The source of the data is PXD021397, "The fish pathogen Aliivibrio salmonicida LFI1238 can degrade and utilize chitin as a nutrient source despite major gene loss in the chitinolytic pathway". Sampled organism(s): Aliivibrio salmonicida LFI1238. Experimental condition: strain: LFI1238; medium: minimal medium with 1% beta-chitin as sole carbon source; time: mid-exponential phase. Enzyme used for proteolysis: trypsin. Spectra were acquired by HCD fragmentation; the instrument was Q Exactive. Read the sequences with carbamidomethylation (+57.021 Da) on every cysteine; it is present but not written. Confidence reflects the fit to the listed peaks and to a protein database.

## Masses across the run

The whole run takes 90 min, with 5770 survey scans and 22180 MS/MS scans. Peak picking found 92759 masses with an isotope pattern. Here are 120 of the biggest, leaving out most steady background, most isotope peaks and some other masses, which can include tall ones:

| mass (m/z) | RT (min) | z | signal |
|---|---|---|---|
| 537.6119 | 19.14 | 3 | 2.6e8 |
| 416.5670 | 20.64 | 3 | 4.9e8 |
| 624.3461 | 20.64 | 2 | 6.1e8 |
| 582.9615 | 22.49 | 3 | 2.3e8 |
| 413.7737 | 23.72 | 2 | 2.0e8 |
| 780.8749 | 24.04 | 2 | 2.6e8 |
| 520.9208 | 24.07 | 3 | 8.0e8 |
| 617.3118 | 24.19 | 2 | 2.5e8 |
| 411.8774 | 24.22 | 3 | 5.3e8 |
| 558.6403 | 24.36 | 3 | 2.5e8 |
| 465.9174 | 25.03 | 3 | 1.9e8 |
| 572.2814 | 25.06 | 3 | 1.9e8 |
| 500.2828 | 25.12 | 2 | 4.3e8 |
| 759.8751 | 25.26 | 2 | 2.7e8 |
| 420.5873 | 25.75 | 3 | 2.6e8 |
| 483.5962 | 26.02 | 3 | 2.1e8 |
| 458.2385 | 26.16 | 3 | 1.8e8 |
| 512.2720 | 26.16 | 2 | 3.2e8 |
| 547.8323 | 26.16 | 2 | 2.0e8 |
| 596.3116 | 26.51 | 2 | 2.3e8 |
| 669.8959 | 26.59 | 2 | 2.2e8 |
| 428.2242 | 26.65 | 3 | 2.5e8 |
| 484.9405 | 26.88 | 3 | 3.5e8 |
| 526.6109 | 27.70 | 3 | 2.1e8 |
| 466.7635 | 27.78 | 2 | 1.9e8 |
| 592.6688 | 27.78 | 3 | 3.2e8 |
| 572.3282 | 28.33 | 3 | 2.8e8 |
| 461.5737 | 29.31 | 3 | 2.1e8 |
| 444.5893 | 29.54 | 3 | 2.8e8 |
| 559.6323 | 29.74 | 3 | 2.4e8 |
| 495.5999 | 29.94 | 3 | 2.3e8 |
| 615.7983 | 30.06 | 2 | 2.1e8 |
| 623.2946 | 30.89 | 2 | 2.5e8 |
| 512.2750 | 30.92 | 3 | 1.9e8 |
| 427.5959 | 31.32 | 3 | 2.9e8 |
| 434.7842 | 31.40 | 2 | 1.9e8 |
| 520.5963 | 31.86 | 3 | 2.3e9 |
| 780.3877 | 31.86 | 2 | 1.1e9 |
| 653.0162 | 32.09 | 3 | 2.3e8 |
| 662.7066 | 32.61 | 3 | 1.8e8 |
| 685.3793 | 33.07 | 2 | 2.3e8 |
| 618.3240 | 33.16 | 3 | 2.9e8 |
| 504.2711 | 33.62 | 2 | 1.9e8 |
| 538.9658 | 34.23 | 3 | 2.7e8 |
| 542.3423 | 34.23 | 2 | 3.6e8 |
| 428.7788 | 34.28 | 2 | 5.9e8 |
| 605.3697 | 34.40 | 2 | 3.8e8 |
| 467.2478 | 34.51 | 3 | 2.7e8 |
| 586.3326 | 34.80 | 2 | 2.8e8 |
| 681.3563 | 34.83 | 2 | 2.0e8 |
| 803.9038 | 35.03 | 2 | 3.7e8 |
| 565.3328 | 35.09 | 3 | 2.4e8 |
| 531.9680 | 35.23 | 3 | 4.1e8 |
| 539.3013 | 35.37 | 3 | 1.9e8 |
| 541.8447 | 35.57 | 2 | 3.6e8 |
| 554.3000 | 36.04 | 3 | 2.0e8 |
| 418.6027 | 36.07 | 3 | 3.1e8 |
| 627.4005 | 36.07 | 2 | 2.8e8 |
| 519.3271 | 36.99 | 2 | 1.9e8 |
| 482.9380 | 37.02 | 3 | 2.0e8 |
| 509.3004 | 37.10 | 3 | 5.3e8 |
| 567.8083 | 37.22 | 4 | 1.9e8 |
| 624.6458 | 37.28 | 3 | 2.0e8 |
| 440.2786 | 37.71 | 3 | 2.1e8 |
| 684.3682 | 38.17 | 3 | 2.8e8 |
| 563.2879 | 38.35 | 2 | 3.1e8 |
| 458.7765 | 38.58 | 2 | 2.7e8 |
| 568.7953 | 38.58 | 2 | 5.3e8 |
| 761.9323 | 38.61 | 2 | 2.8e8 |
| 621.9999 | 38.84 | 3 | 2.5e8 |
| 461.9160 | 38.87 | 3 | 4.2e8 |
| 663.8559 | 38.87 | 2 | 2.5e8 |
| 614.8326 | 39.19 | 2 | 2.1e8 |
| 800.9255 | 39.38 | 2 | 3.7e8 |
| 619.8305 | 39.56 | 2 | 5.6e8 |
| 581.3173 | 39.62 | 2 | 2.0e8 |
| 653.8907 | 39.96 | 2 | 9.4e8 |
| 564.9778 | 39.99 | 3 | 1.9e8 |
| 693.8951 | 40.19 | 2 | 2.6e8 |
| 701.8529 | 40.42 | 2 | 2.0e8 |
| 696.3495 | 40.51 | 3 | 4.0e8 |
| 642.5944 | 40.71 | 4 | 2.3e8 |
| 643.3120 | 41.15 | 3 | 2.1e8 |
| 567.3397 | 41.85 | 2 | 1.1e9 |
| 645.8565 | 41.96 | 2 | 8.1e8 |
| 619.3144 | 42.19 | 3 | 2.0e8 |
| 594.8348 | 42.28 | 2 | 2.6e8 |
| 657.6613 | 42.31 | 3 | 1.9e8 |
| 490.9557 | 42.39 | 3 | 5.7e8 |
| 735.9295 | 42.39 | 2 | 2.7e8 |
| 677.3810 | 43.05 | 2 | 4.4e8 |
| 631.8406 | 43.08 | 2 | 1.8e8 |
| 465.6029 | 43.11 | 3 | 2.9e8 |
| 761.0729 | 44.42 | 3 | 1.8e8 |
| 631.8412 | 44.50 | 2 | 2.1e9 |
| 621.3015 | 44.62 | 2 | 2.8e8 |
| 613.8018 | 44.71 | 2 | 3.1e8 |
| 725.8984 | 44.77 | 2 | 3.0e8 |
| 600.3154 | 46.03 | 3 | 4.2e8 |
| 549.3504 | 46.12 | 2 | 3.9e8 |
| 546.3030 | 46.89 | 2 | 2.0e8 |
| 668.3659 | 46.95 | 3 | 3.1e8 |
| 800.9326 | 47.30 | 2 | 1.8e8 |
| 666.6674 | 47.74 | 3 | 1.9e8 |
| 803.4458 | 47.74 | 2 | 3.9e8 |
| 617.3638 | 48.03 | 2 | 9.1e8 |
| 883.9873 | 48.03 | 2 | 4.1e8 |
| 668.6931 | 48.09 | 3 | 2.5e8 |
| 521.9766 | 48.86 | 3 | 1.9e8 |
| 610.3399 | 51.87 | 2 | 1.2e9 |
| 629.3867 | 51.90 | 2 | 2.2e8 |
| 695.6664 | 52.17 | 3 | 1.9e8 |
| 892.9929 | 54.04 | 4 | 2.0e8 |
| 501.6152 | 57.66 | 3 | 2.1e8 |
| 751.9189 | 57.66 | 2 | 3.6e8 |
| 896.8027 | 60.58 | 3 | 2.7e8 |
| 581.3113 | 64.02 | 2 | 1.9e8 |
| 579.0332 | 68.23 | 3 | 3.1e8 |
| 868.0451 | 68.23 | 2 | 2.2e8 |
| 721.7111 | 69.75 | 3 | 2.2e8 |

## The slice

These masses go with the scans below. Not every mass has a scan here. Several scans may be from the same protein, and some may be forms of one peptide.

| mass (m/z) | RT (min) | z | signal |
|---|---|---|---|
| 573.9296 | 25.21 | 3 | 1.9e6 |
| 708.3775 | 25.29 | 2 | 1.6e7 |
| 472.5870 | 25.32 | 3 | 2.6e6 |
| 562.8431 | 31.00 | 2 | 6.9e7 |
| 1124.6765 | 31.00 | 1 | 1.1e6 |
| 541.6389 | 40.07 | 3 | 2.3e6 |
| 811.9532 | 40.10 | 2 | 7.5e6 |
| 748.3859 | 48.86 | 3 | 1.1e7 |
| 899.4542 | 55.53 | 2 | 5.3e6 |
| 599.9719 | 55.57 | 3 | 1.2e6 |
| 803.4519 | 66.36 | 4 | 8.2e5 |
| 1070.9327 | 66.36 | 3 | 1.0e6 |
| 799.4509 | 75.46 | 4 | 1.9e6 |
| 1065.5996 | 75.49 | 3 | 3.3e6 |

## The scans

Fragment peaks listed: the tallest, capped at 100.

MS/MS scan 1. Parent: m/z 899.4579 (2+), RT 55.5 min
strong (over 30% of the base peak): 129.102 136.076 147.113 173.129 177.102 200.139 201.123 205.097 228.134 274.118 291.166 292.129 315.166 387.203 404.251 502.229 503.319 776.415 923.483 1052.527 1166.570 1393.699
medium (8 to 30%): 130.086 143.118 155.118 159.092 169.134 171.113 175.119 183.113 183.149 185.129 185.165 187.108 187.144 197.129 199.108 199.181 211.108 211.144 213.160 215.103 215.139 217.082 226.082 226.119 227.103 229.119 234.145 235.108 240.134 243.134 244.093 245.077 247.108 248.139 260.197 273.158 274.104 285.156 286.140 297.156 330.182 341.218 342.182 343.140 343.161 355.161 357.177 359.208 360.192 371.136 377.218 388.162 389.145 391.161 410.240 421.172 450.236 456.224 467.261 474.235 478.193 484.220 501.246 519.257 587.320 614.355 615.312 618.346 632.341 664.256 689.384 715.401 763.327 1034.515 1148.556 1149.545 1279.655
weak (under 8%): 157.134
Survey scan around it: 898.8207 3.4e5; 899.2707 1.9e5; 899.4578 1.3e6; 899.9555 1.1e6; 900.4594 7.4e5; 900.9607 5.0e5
First choice: GFSININEFSADVLGSK (confident)
Annotation: y1-H2O 129.102, y1-NH3 130.086, int. LG-CO 143.118, y1 147.113, int. LG 171.113, int. SI-CO 173.129, a2 177.102, int. SI-H2O 183.113, int. VL-CO 185.165, int. DV-CO 187.108, int. IN-CO 200.139, int. SI 201.123, b2 205.097, int. VL 213.160, int. DV 215.103, int. NE-H2O 226.082, int. IN 228.134, y2 234.145, int. FS 235.108, int. NE 244.093, y3-H2O 273.158, int. SAD 274.104, b3-H2O 274.118, int. ADV 286.140, y3 291.166, b3 292.129, int. SIN-H2O 297.156, int. SIN 315.166, int. INI 341.218, int. INE 357.177, b4-H2O 387.203, int. NEF 391.161, y4 404.251, int. FSAD 421.172, int. NEFS 478.193, b5-H2O 501.246, b5-NH3 502.229, y5 503.319, b5 519.257, b6-NH3 615.312, y6 618.346, b6 632.341, y7 689.384, y8 776.415, y9 923.483, y10-H2O 1034.515, y10 1052.527, y11-H2O 1148.556, y11-NH3 1149.545, y11 1166.570, y12 1279.655, y13 1393.699

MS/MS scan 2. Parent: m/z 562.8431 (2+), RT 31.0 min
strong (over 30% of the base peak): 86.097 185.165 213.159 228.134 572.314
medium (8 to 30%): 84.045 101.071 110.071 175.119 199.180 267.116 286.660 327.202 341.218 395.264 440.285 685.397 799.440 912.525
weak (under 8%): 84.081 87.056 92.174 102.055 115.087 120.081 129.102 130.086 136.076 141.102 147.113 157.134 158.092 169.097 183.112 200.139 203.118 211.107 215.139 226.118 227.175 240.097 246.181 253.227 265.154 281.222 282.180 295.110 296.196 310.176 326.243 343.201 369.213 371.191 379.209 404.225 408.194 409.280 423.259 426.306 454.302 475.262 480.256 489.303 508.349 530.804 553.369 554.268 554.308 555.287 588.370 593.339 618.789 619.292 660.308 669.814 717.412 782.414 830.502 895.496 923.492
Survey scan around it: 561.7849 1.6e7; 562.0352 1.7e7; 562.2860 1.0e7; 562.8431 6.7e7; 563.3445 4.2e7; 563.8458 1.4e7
First choice: VLLNLPAGTAR (confident)
Annotation: imm. L/I 86.097, imm. N 87.056, int. PA-CO 141.102, y1-NH3 158.092, int. PA 169.097, y1 175.119, a2 185.165, int. LL-CO 199.180, int. LN-CO 200.139, b2 213.159, int. PAG 226.118, int. LL 227.175, int. LN 228.134, int. LPA 282.180, y6++ 286.660, b3 326.243, int. LLN 341.218, y7++ 343.201, y4 404.225, b4-NH3 423.259, b4 440.285, int. LLNL 454.302, y5 475.262, b5 553.369, y6-H2O 554.308, y6-NH3 555.287, y6 572.314, y7 685.397, y8-NH3 782.414, y8 799.440, y9-NH3 895.496, y9 912.525

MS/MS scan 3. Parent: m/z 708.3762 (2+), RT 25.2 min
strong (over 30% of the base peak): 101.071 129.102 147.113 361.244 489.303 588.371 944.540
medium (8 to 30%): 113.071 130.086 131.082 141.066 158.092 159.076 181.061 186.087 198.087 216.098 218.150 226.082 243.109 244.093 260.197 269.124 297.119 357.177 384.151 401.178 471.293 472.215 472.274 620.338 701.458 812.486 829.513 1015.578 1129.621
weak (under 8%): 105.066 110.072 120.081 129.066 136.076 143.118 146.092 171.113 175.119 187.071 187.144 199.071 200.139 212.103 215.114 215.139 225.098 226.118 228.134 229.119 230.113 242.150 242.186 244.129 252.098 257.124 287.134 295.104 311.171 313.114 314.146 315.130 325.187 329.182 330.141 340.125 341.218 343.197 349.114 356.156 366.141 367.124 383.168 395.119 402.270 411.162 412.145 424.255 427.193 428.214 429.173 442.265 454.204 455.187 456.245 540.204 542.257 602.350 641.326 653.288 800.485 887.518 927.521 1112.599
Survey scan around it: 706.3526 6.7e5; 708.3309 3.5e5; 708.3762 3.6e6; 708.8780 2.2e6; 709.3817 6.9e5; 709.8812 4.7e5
First choice: ASQNADQLVQTLK (confident)
Annotation: imm. Q 101.071, y1-H2O 129.102, y1-NH3 130.086, a2 131.082, b2-H2O 141.066, y1 147.113, int. NA-CO 158.092, b2 159.076, int. NA 186.087, int. AD 187.071, int. TL-CO 187.144, int. SQ-H2O 198.087, int. VQ-CO 200.139, int. QT-H2O 212.103, int. QN-CO 215.114, int. TL 215.139, int. SQ 216.098, int. VQ 228.134, int. QT 230.113, int. QL 242.150, y2-H2O 242.186, int. QN 243.109, int. DQ 244.093, y2 260.197, b3-H2O 269.124, b3 287.134, int. VQT-H2O 311.171, int. QNA 314.146, int. ADQ 315.130, int. QTL-H2O 325.187, int. VQT 329.182, int. SQN 330.141, int. QLV 341.218, int. QTL 343.197, int. DQL 357.177, y3 361.244, b4-H2O 383.168, b4-NH3 384.151, b4 401.178, int. ADQL 428.214, int. QNAD 429.173, int. LVQT 442.265, b5-H2O 454.204, b5-NH3 455.187, int. DQLV 456.245, y4-H2O 471.293, b5 472.215, y4-NH3 472.274, y4 489.303, y5 588.371, y11-H2O++ 620.338, y6 701.458, y7-NH3 812.486, y7 829.513, y8-NH3 927.521, y8 944.540, y9 1015.578, y10-NH3 1112.599, y10 1129.621

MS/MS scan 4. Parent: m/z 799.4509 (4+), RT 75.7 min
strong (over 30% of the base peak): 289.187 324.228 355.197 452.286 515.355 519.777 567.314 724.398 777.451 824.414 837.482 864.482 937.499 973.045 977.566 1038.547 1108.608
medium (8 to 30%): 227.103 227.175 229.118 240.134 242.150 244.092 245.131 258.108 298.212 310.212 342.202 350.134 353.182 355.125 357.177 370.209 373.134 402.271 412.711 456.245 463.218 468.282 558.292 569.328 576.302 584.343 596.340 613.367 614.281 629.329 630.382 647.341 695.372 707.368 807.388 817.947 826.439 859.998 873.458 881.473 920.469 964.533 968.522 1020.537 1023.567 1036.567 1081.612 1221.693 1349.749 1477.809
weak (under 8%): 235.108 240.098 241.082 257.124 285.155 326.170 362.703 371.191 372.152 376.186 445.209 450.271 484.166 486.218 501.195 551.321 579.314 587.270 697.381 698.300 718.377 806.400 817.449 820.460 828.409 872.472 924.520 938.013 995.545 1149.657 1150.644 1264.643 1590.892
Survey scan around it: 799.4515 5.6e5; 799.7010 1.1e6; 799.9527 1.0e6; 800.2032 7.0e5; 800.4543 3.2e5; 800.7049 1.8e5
First choice: LVPLLQDQELTPEKIQQLMLSFDLLAAK (confident)
Annotation: y3 289.187, int. LLA 298.212, b3 310.212, int. PLL 324.228, int. DLL 342.202, int. SFD 350.134, int. QEL-H2O 353.182, int. DQE-H2O 355.125, int. PEK 355.197, int. LQD 357.177, int. IQQ 370.209, int. QEL 371.191, int. QDQ 372.152, int. DQE 373.134, int. FDL 376.186, y4 402.271, int. PLLQ 452.286, int. TPEK 456.245, int. LSFD 463.218, int. PEKI 468.282, int. DQEL 486.218, int. QDQE 501.195, y5 515.355, int. PLLQD 567.314, int. PEKIQ 596.340, y6 630.382, int. PLLQDQ 695.372, int. PEKIQQ 724.398, y7 777.451, y15++ 859.998, y8 864.482, y16++ 924.520, y17-NH3++ 964.533, y17++ 973.045, y9 977.566, y18++ 1023.567, b9 1036.567, y10 1108.608, b10 1149.657, y11 1221.693, y12 1349.749, y13 1477.809, y14 1590.892

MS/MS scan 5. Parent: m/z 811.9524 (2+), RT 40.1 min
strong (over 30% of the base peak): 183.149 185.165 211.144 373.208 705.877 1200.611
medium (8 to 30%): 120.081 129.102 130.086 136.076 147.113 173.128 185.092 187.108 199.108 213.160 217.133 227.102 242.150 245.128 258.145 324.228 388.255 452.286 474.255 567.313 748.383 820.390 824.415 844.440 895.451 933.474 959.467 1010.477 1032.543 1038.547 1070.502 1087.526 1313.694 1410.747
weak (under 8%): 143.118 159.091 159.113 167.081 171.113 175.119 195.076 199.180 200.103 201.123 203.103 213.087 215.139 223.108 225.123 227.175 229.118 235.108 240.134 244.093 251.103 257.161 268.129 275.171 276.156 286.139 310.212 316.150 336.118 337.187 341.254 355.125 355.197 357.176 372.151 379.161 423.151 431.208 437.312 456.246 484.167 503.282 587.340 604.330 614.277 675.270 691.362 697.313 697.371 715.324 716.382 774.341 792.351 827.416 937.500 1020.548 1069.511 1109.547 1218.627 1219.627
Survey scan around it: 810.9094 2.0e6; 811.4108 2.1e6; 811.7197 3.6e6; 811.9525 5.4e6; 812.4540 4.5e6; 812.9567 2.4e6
First choice: LVPLLQDQELTPEK (confident)
Annotation: y1-H2O 129.102, y1-NH3 130.086, y1 147.113, a2 185.165, b2 213.160, y2-H2O 258.145, y2 276.156, b3 310.212, int. PLL 324.228, y3-H2O 355.197, int. LQD 357.176, int. QDQ 372.151, y3 373.208, int. PLLQ 452.286, y4-H2O 456.246, y4 474.255, int. PLLQD 567.313, y5 587.340, y12++ 705.877, y6 716.382, y7-NH3 827.416, y7 844.440, y8 959.467, y9-H2O 1069.511, y9-NH3 1070.502, y9 1087.526, y10 1200.611, y11 1313.694, y12 1410.747
Probable co-eluting peptide: GTPFWVITNTNTNR [z=2] - y1 175.119, y7 820.390, y8 933.474, y9 1032.543, y10 1218.627

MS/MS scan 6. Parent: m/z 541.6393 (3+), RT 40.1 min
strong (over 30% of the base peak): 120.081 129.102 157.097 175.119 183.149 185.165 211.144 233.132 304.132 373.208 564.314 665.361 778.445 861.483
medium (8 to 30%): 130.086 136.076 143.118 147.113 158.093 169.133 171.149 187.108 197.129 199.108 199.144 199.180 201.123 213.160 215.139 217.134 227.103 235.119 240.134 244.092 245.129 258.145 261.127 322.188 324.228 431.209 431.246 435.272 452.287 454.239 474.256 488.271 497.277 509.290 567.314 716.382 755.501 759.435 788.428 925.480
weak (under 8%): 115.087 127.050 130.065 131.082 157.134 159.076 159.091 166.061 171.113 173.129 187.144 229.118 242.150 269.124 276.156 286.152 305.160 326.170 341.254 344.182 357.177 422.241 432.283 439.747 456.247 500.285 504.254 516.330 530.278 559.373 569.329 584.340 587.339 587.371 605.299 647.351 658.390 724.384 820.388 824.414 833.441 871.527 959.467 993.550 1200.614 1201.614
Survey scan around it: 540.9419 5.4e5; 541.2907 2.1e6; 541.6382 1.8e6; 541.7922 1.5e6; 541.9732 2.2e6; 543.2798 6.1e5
Same neutral mass as scan 5, in a different charge state and at about the same time. The peaks in common include scan 5's y1, y2, y3, y4, y5, y6, y8 and y10.
First choice: LVPLLQDQELTPEK (confident)
Annotation: y1-H2O 129.102, y1-NH3 130.086, y1 147.113, a2 185.165, y3++ 187.108, b2 213.160, y4-NH3++ 229.118, y2-H2O 258.145, y2 276.156, int. PLL 324.228, int. ELT-H2O 326.170, int. ELT 344.182, int. LQD 357.177, y3 373.208, int. PLLQ 452.287, y4-H2O 456.247, y4 474.256, int. PLLQD 567.314, y5-H2O 569.329, y5 587.339, y6 716.382, y8 959.467, y10 1200.614, y10 isotope 1201.614

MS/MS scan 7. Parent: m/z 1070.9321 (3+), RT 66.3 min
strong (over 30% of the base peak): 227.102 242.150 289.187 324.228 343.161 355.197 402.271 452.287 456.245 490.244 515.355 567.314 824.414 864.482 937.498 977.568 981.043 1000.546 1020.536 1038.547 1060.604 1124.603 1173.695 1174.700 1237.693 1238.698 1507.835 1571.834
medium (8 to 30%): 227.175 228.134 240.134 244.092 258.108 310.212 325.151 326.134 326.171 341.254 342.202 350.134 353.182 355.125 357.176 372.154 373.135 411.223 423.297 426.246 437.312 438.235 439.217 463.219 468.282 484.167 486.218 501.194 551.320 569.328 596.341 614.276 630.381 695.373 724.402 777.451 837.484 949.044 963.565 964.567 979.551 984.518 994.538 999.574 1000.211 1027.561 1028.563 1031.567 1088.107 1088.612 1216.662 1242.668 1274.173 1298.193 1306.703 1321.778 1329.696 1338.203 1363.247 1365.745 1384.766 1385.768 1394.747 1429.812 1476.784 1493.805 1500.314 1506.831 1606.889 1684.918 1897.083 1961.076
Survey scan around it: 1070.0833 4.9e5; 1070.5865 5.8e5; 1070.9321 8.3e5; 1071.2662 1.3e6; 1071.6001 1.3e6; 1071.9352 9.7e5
Compared with scan 4, this peptide measures about 16.00 Da heavier. The peaks in common include that scan's b3, y3, y4, y5, y6, y7, y8 and y9. Shifted by that mass: scan 4's y10 to 1124.603, y11 to 1237.693, y12 to 1365.745, y13 to 1493.805, y14 to 1606.889.
First choice: LVPLLQDQELTPEKIQQLM(ox)LSFDLLAAK (confident)
Annotation: y3 289.187, b3 310.212, int. PLL 324.228, int. DLL 342.202, int. SFD 350.134, int. DQE-H2O 355.125, int. PEK 355.197, int. LQD 357.176, int. QDQ 372.154, int. DQE 373.135, y4 402.271, b4 423.297, int. PLLQ 452.287, int. LSFD 463.219, int. PEKI 468.282, int. DQEL 486.218, int. QDQE 501.194, y5 515.355, int. PLLQD 567.314, int. PEKIQ 596.341, y6 630.381, int. PLLQDQ 695.373, int. PEKIQQ 724.402, y7 777.451, y8 864.482, y17-CH4SO++ 949.044, y9 977.568, y17++ 981.043, y18-CH4SO++ 999.574, y26+++ 1000.211, y26+++ isotope 1000.546, y18++ 1031.567, y10-CH4SO 1060.604, y19++ 1088.107, y19++ isotope 1088.612, y10 1124.603, y11-CH4SO 1173.695, y11-CH4SO isotope 1174.700, y21++ 1216.662, y11 1237.693, y11 isotope 1238.698, y22++ 1274.173, y23-NH3++ 1329.696, y23++ 1338.203, y12 1365.745, y24++ 1394.747, y13-CH4SO 1429.812, b13 1476.784, y13 1493.805, y14 1606.889, y17-CH4SO 1897.083, y17 1961.076
Probable co-eluting peptide: QVDILGEFPLPVEVIPM(ox)AR [z=2] - b2 228.134, b3 343.161, b4 456.245, y4 490.244, b5 569.328, y9 1027.561, y12 1384.766

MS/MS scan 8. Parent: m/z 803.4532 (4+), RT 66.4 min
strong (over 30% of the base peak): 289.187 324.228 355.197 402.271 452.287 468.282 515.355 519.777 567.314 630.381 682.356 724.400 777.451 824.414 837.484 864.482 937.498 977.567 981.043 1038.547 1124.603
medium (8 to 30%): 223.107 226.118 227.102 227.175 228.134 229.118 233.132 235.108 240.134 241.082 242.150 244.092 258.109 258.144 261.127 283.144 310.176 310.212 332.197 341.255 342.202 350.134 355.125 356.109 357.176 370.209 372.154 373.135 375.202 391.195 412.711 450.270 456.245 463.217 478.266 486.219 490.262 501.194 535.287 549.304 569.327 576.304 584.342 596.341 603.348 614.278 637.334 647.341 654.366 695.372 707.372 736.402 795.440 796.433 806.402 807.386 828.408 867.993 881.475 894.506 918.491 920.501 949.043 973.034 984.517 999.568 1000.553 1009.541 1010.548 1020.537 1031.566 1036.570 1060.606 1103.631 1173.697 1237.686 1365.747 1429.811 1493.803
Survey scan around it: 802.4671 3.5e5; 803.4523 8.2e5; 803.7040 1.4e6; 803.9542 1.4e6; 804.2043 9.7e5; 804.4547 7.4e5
Same neutral mass as scan 7, at another charge and at about the same time. Recurring here: scan 7's y8, y9, y10, y11, y12, y13, y17++ and y18++.
First choice: LVPLLQDQELTPEKIQQLM(ox)LSFDLLAAK (fairly confident)
Annotation: y3 289.187, b3 310.212, int. PLL 324.228, int. DLL 342.202, int. SFD 350.134, int. DQE-H2O 355.125, int. PEK 355.197, int. LQD 357.176, int. IQQ 370.209, int. QDQ 372.154, int. DQE 373.135, y4 402.271, int. PLLQ 452.287, int. TPEK 456.245, int. LSFD 463.217, int. PEKI 468.282, int. DQEL 486.219, int. QDQE 501.194, y5 515.355, int. PLLQD 567.314, int. PEKIQ 596.341, y6 630.381, y17+++ 654.366, int. PLLQDQ 695.372, int. PEKIQQ 724.400, y7 777.451, y14-NH3++ 795.440, y8 864.482, y15++ 867.993, y17-CH4SO++ 949.043, y9 977.567, y17++ 981.043, y18-CH4SO++ 999.568, y18++ 1031.566, b9 1036.570, y10-CH4SO 1060.606, y10 1124.603, y11 1237.686, y12 1365.747, y13-CH4SO 1429.811, y13 1493.803
Probable co-eluting peptide: FYAAALVESGIDYDVLFGPAYK [z=3] - y2 310.176, y4 478.266, y5 535.287, b6 637.334, y6 682.356, b7 736.402, y8 894.506, y9 1009.541

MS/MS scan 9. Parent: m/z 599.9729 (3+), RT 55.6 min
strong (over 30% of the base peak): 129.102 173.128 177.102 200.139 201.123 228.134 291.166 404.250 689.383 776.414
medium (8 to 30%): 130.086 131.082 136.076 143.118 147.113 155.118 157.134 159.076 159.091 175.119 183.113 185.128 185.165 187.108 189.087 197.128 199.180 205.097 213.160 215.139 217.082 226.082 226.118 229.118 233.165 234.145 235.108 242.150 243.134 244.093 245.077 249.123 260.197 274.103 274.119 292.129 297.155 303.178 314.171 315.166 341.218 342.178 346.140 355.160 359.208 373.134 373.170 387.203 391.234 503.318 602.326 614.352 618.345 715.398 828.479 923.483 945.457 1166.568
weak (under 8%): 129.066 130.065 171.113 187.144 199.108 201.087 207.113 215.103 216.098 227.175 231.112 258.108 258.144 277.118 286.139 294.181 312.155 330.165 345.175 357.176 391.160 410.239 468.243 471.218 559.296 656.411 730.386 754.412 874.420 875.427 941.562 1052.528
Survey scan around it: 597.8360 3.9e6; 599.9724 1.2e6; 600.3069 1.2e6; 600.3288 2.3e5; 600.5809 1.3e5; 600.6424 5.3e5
The same neutral mass as scan 1, at another charge and at about the same time. Shared peaks include scan 1's y4, y5, y6, y7, y8, y9, y10 and y11.
First choice: GFSININEFSADVLGSK (confident)
Annotation: y1-H2O 129.102, y1-NH3 130.086, y1 147.113, a2 177.102, b2 205.097, y2 234.145, int. LGS 258.144, int. SAD 274.103, b3-H2O 274.119, int. ADV 286.139, y3 291.166, b3 292.129, int. SIN-H2O 297.155, int. SIN 315.166, int. INI 341.218, int. NIN 342.178, int. INE 357.176, int. SADV 373.170, b4-H2O 387.203, int. NEF 391.160, y4 404.250, int. NINE 471.218, y5 503.318, y6 618.345, y7 689.383, y8 776.414, b8 875.427, y9 923.483, y10 1052.528, y11 1166.568

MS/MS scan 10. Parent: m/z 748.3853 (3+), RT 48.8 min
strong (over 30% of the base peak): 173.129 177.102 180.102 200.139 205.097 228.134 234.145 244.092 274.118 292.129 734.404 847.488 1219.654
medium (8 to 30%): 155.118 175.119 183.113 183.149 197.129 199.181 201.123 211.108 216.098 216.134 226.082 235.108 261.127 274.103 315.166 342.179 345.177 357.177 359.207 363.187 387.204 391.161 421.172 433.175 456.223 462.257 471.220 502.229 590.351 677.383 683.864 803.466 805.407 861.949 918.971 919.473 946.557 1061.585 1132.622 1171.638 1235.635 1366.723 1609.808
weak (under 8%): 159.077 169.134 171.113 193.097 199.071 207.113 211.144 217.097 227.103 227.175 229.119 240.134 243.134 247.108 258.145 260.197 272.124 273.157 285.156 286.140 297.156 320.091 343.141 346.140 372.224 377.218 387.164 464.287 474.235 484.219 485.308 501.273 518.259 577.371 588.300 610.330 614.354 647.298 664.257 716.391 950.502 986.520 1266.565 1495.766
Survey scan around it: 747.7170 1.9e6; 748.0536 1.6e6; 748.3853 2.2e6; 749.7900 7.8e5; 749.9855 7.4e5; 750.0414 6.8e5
First choice: GFSININEFSADVLGSKVESK with an M+2 precursor (fairly confident)
Annotation: int. SA 159.077, int. LG 171.113, int. SI-CO 173.129, a2 177.102, int. SI-H2O 183.113, int. IN-CO 200.139, int. SI 201.123, b2 205.097, int. FS-CO 207.113, int. VE-H2O 211.108, int. NE-CO 216.098, y2-H2O 216.134, int. FS-H2O 217.097, int. NE-H2O 226.082, int. IN 228.134, int. VE 229.119, y2 234.145, int. FS 235.108, int. LGS-H2O 240.134, int. NE 244.092, int. LGS 258.145, int. GSK 273.157, int. SAD 274.103, b3-H2O 274.118, int. ADV 286.140, b3 292.129, int. SIN-H2O 297.156, int. SIN 315.166, int. NIN 342.179, y3-H2O 345.177, int. INE 357.177, y3 363.187, int. GSKV 372.224, b4-H2O 387.204, int. NEF 391.161, int. FSAD 421.172, y4 462.257, int. NINE 471.220, b5-NH3 502.229, y5 590.351, y12++ 610.330, y6 677.383, y13++ 683.864, y7-H2O 716.391, y7 734.404, y15++ 805.407, y8 847.488, y16++ 861.949, y17++ 918.971, y17++ isotope 919.473, y9 946.557, y10 1061.585, y11 1132.622, y12 1219.654, y13 1366.723, y14 1495.766, y15 1609.808

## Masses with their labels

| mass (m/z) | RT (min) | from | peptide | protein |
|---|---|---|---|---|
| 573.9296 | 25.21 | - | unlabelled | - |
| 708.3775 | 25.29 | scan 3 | ASQNADQLVQTLK | Lipoprotein (B6EHR3) |
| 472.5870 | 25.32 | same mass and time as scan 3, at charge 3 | ASQNADQLVQTLK | Lipoprotein (B6EHR3) |
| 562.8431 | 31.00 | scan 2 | VLLNLPAGTAR | Lipoprotein (B6EHR3) |
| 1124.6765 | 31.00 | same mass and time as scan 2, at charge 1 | VLLNLPAGTAR | Lipoprotein (B6EHR3) |
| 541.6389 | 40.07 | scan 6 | LVPLLQDQELTPEK | Lipoprotein (B6EHR3) |
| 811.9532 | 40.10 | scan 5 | LVPLLQDQELTPEK | Lipoprotein (B6EHR3) |
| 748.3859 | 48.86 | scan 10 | GFSININEFSADVLGSKVESK with an M+2 precursor | Lipoprotein (B6EHR3) |
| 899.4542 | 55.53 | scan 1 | GFSININEFSADVLGSK | Lipoprotein (B6EHR3) |
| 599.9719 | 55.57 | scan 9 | GFSININEFSADVLGSK | Lipoprotein (B6EHR3) |
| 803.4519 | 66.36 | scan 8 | LVPLLQDQELTPEKIQQLM(ox)LSFDLLAAK | Lipoprotein (B6EHR3) |
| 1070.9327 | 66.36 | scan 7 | LVPLLQDQELTPEKIQQLM(ox)LSFDLLAAK | Lipoprotein (B6EHR3) |
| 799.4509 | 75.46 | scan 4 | LVPLLQDQELTPEKIQQLMLSFDLLAAK | Lipoprotein (B6EHR3) |
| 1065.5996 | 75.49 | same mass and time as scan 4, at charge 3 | LVPLLQDQELTPEKIQQLMLSFDLLAAK | Lipoprotein (B6EHR3) |

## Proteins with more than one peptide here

- Scans 1, 2, 3, 4, 5, 6, 7, 8, 9 and 10: 6 peptides of Lipoprotein (VSAL_I2040, B6EHR3). These scans cover residues 291-363 of its 433 residues.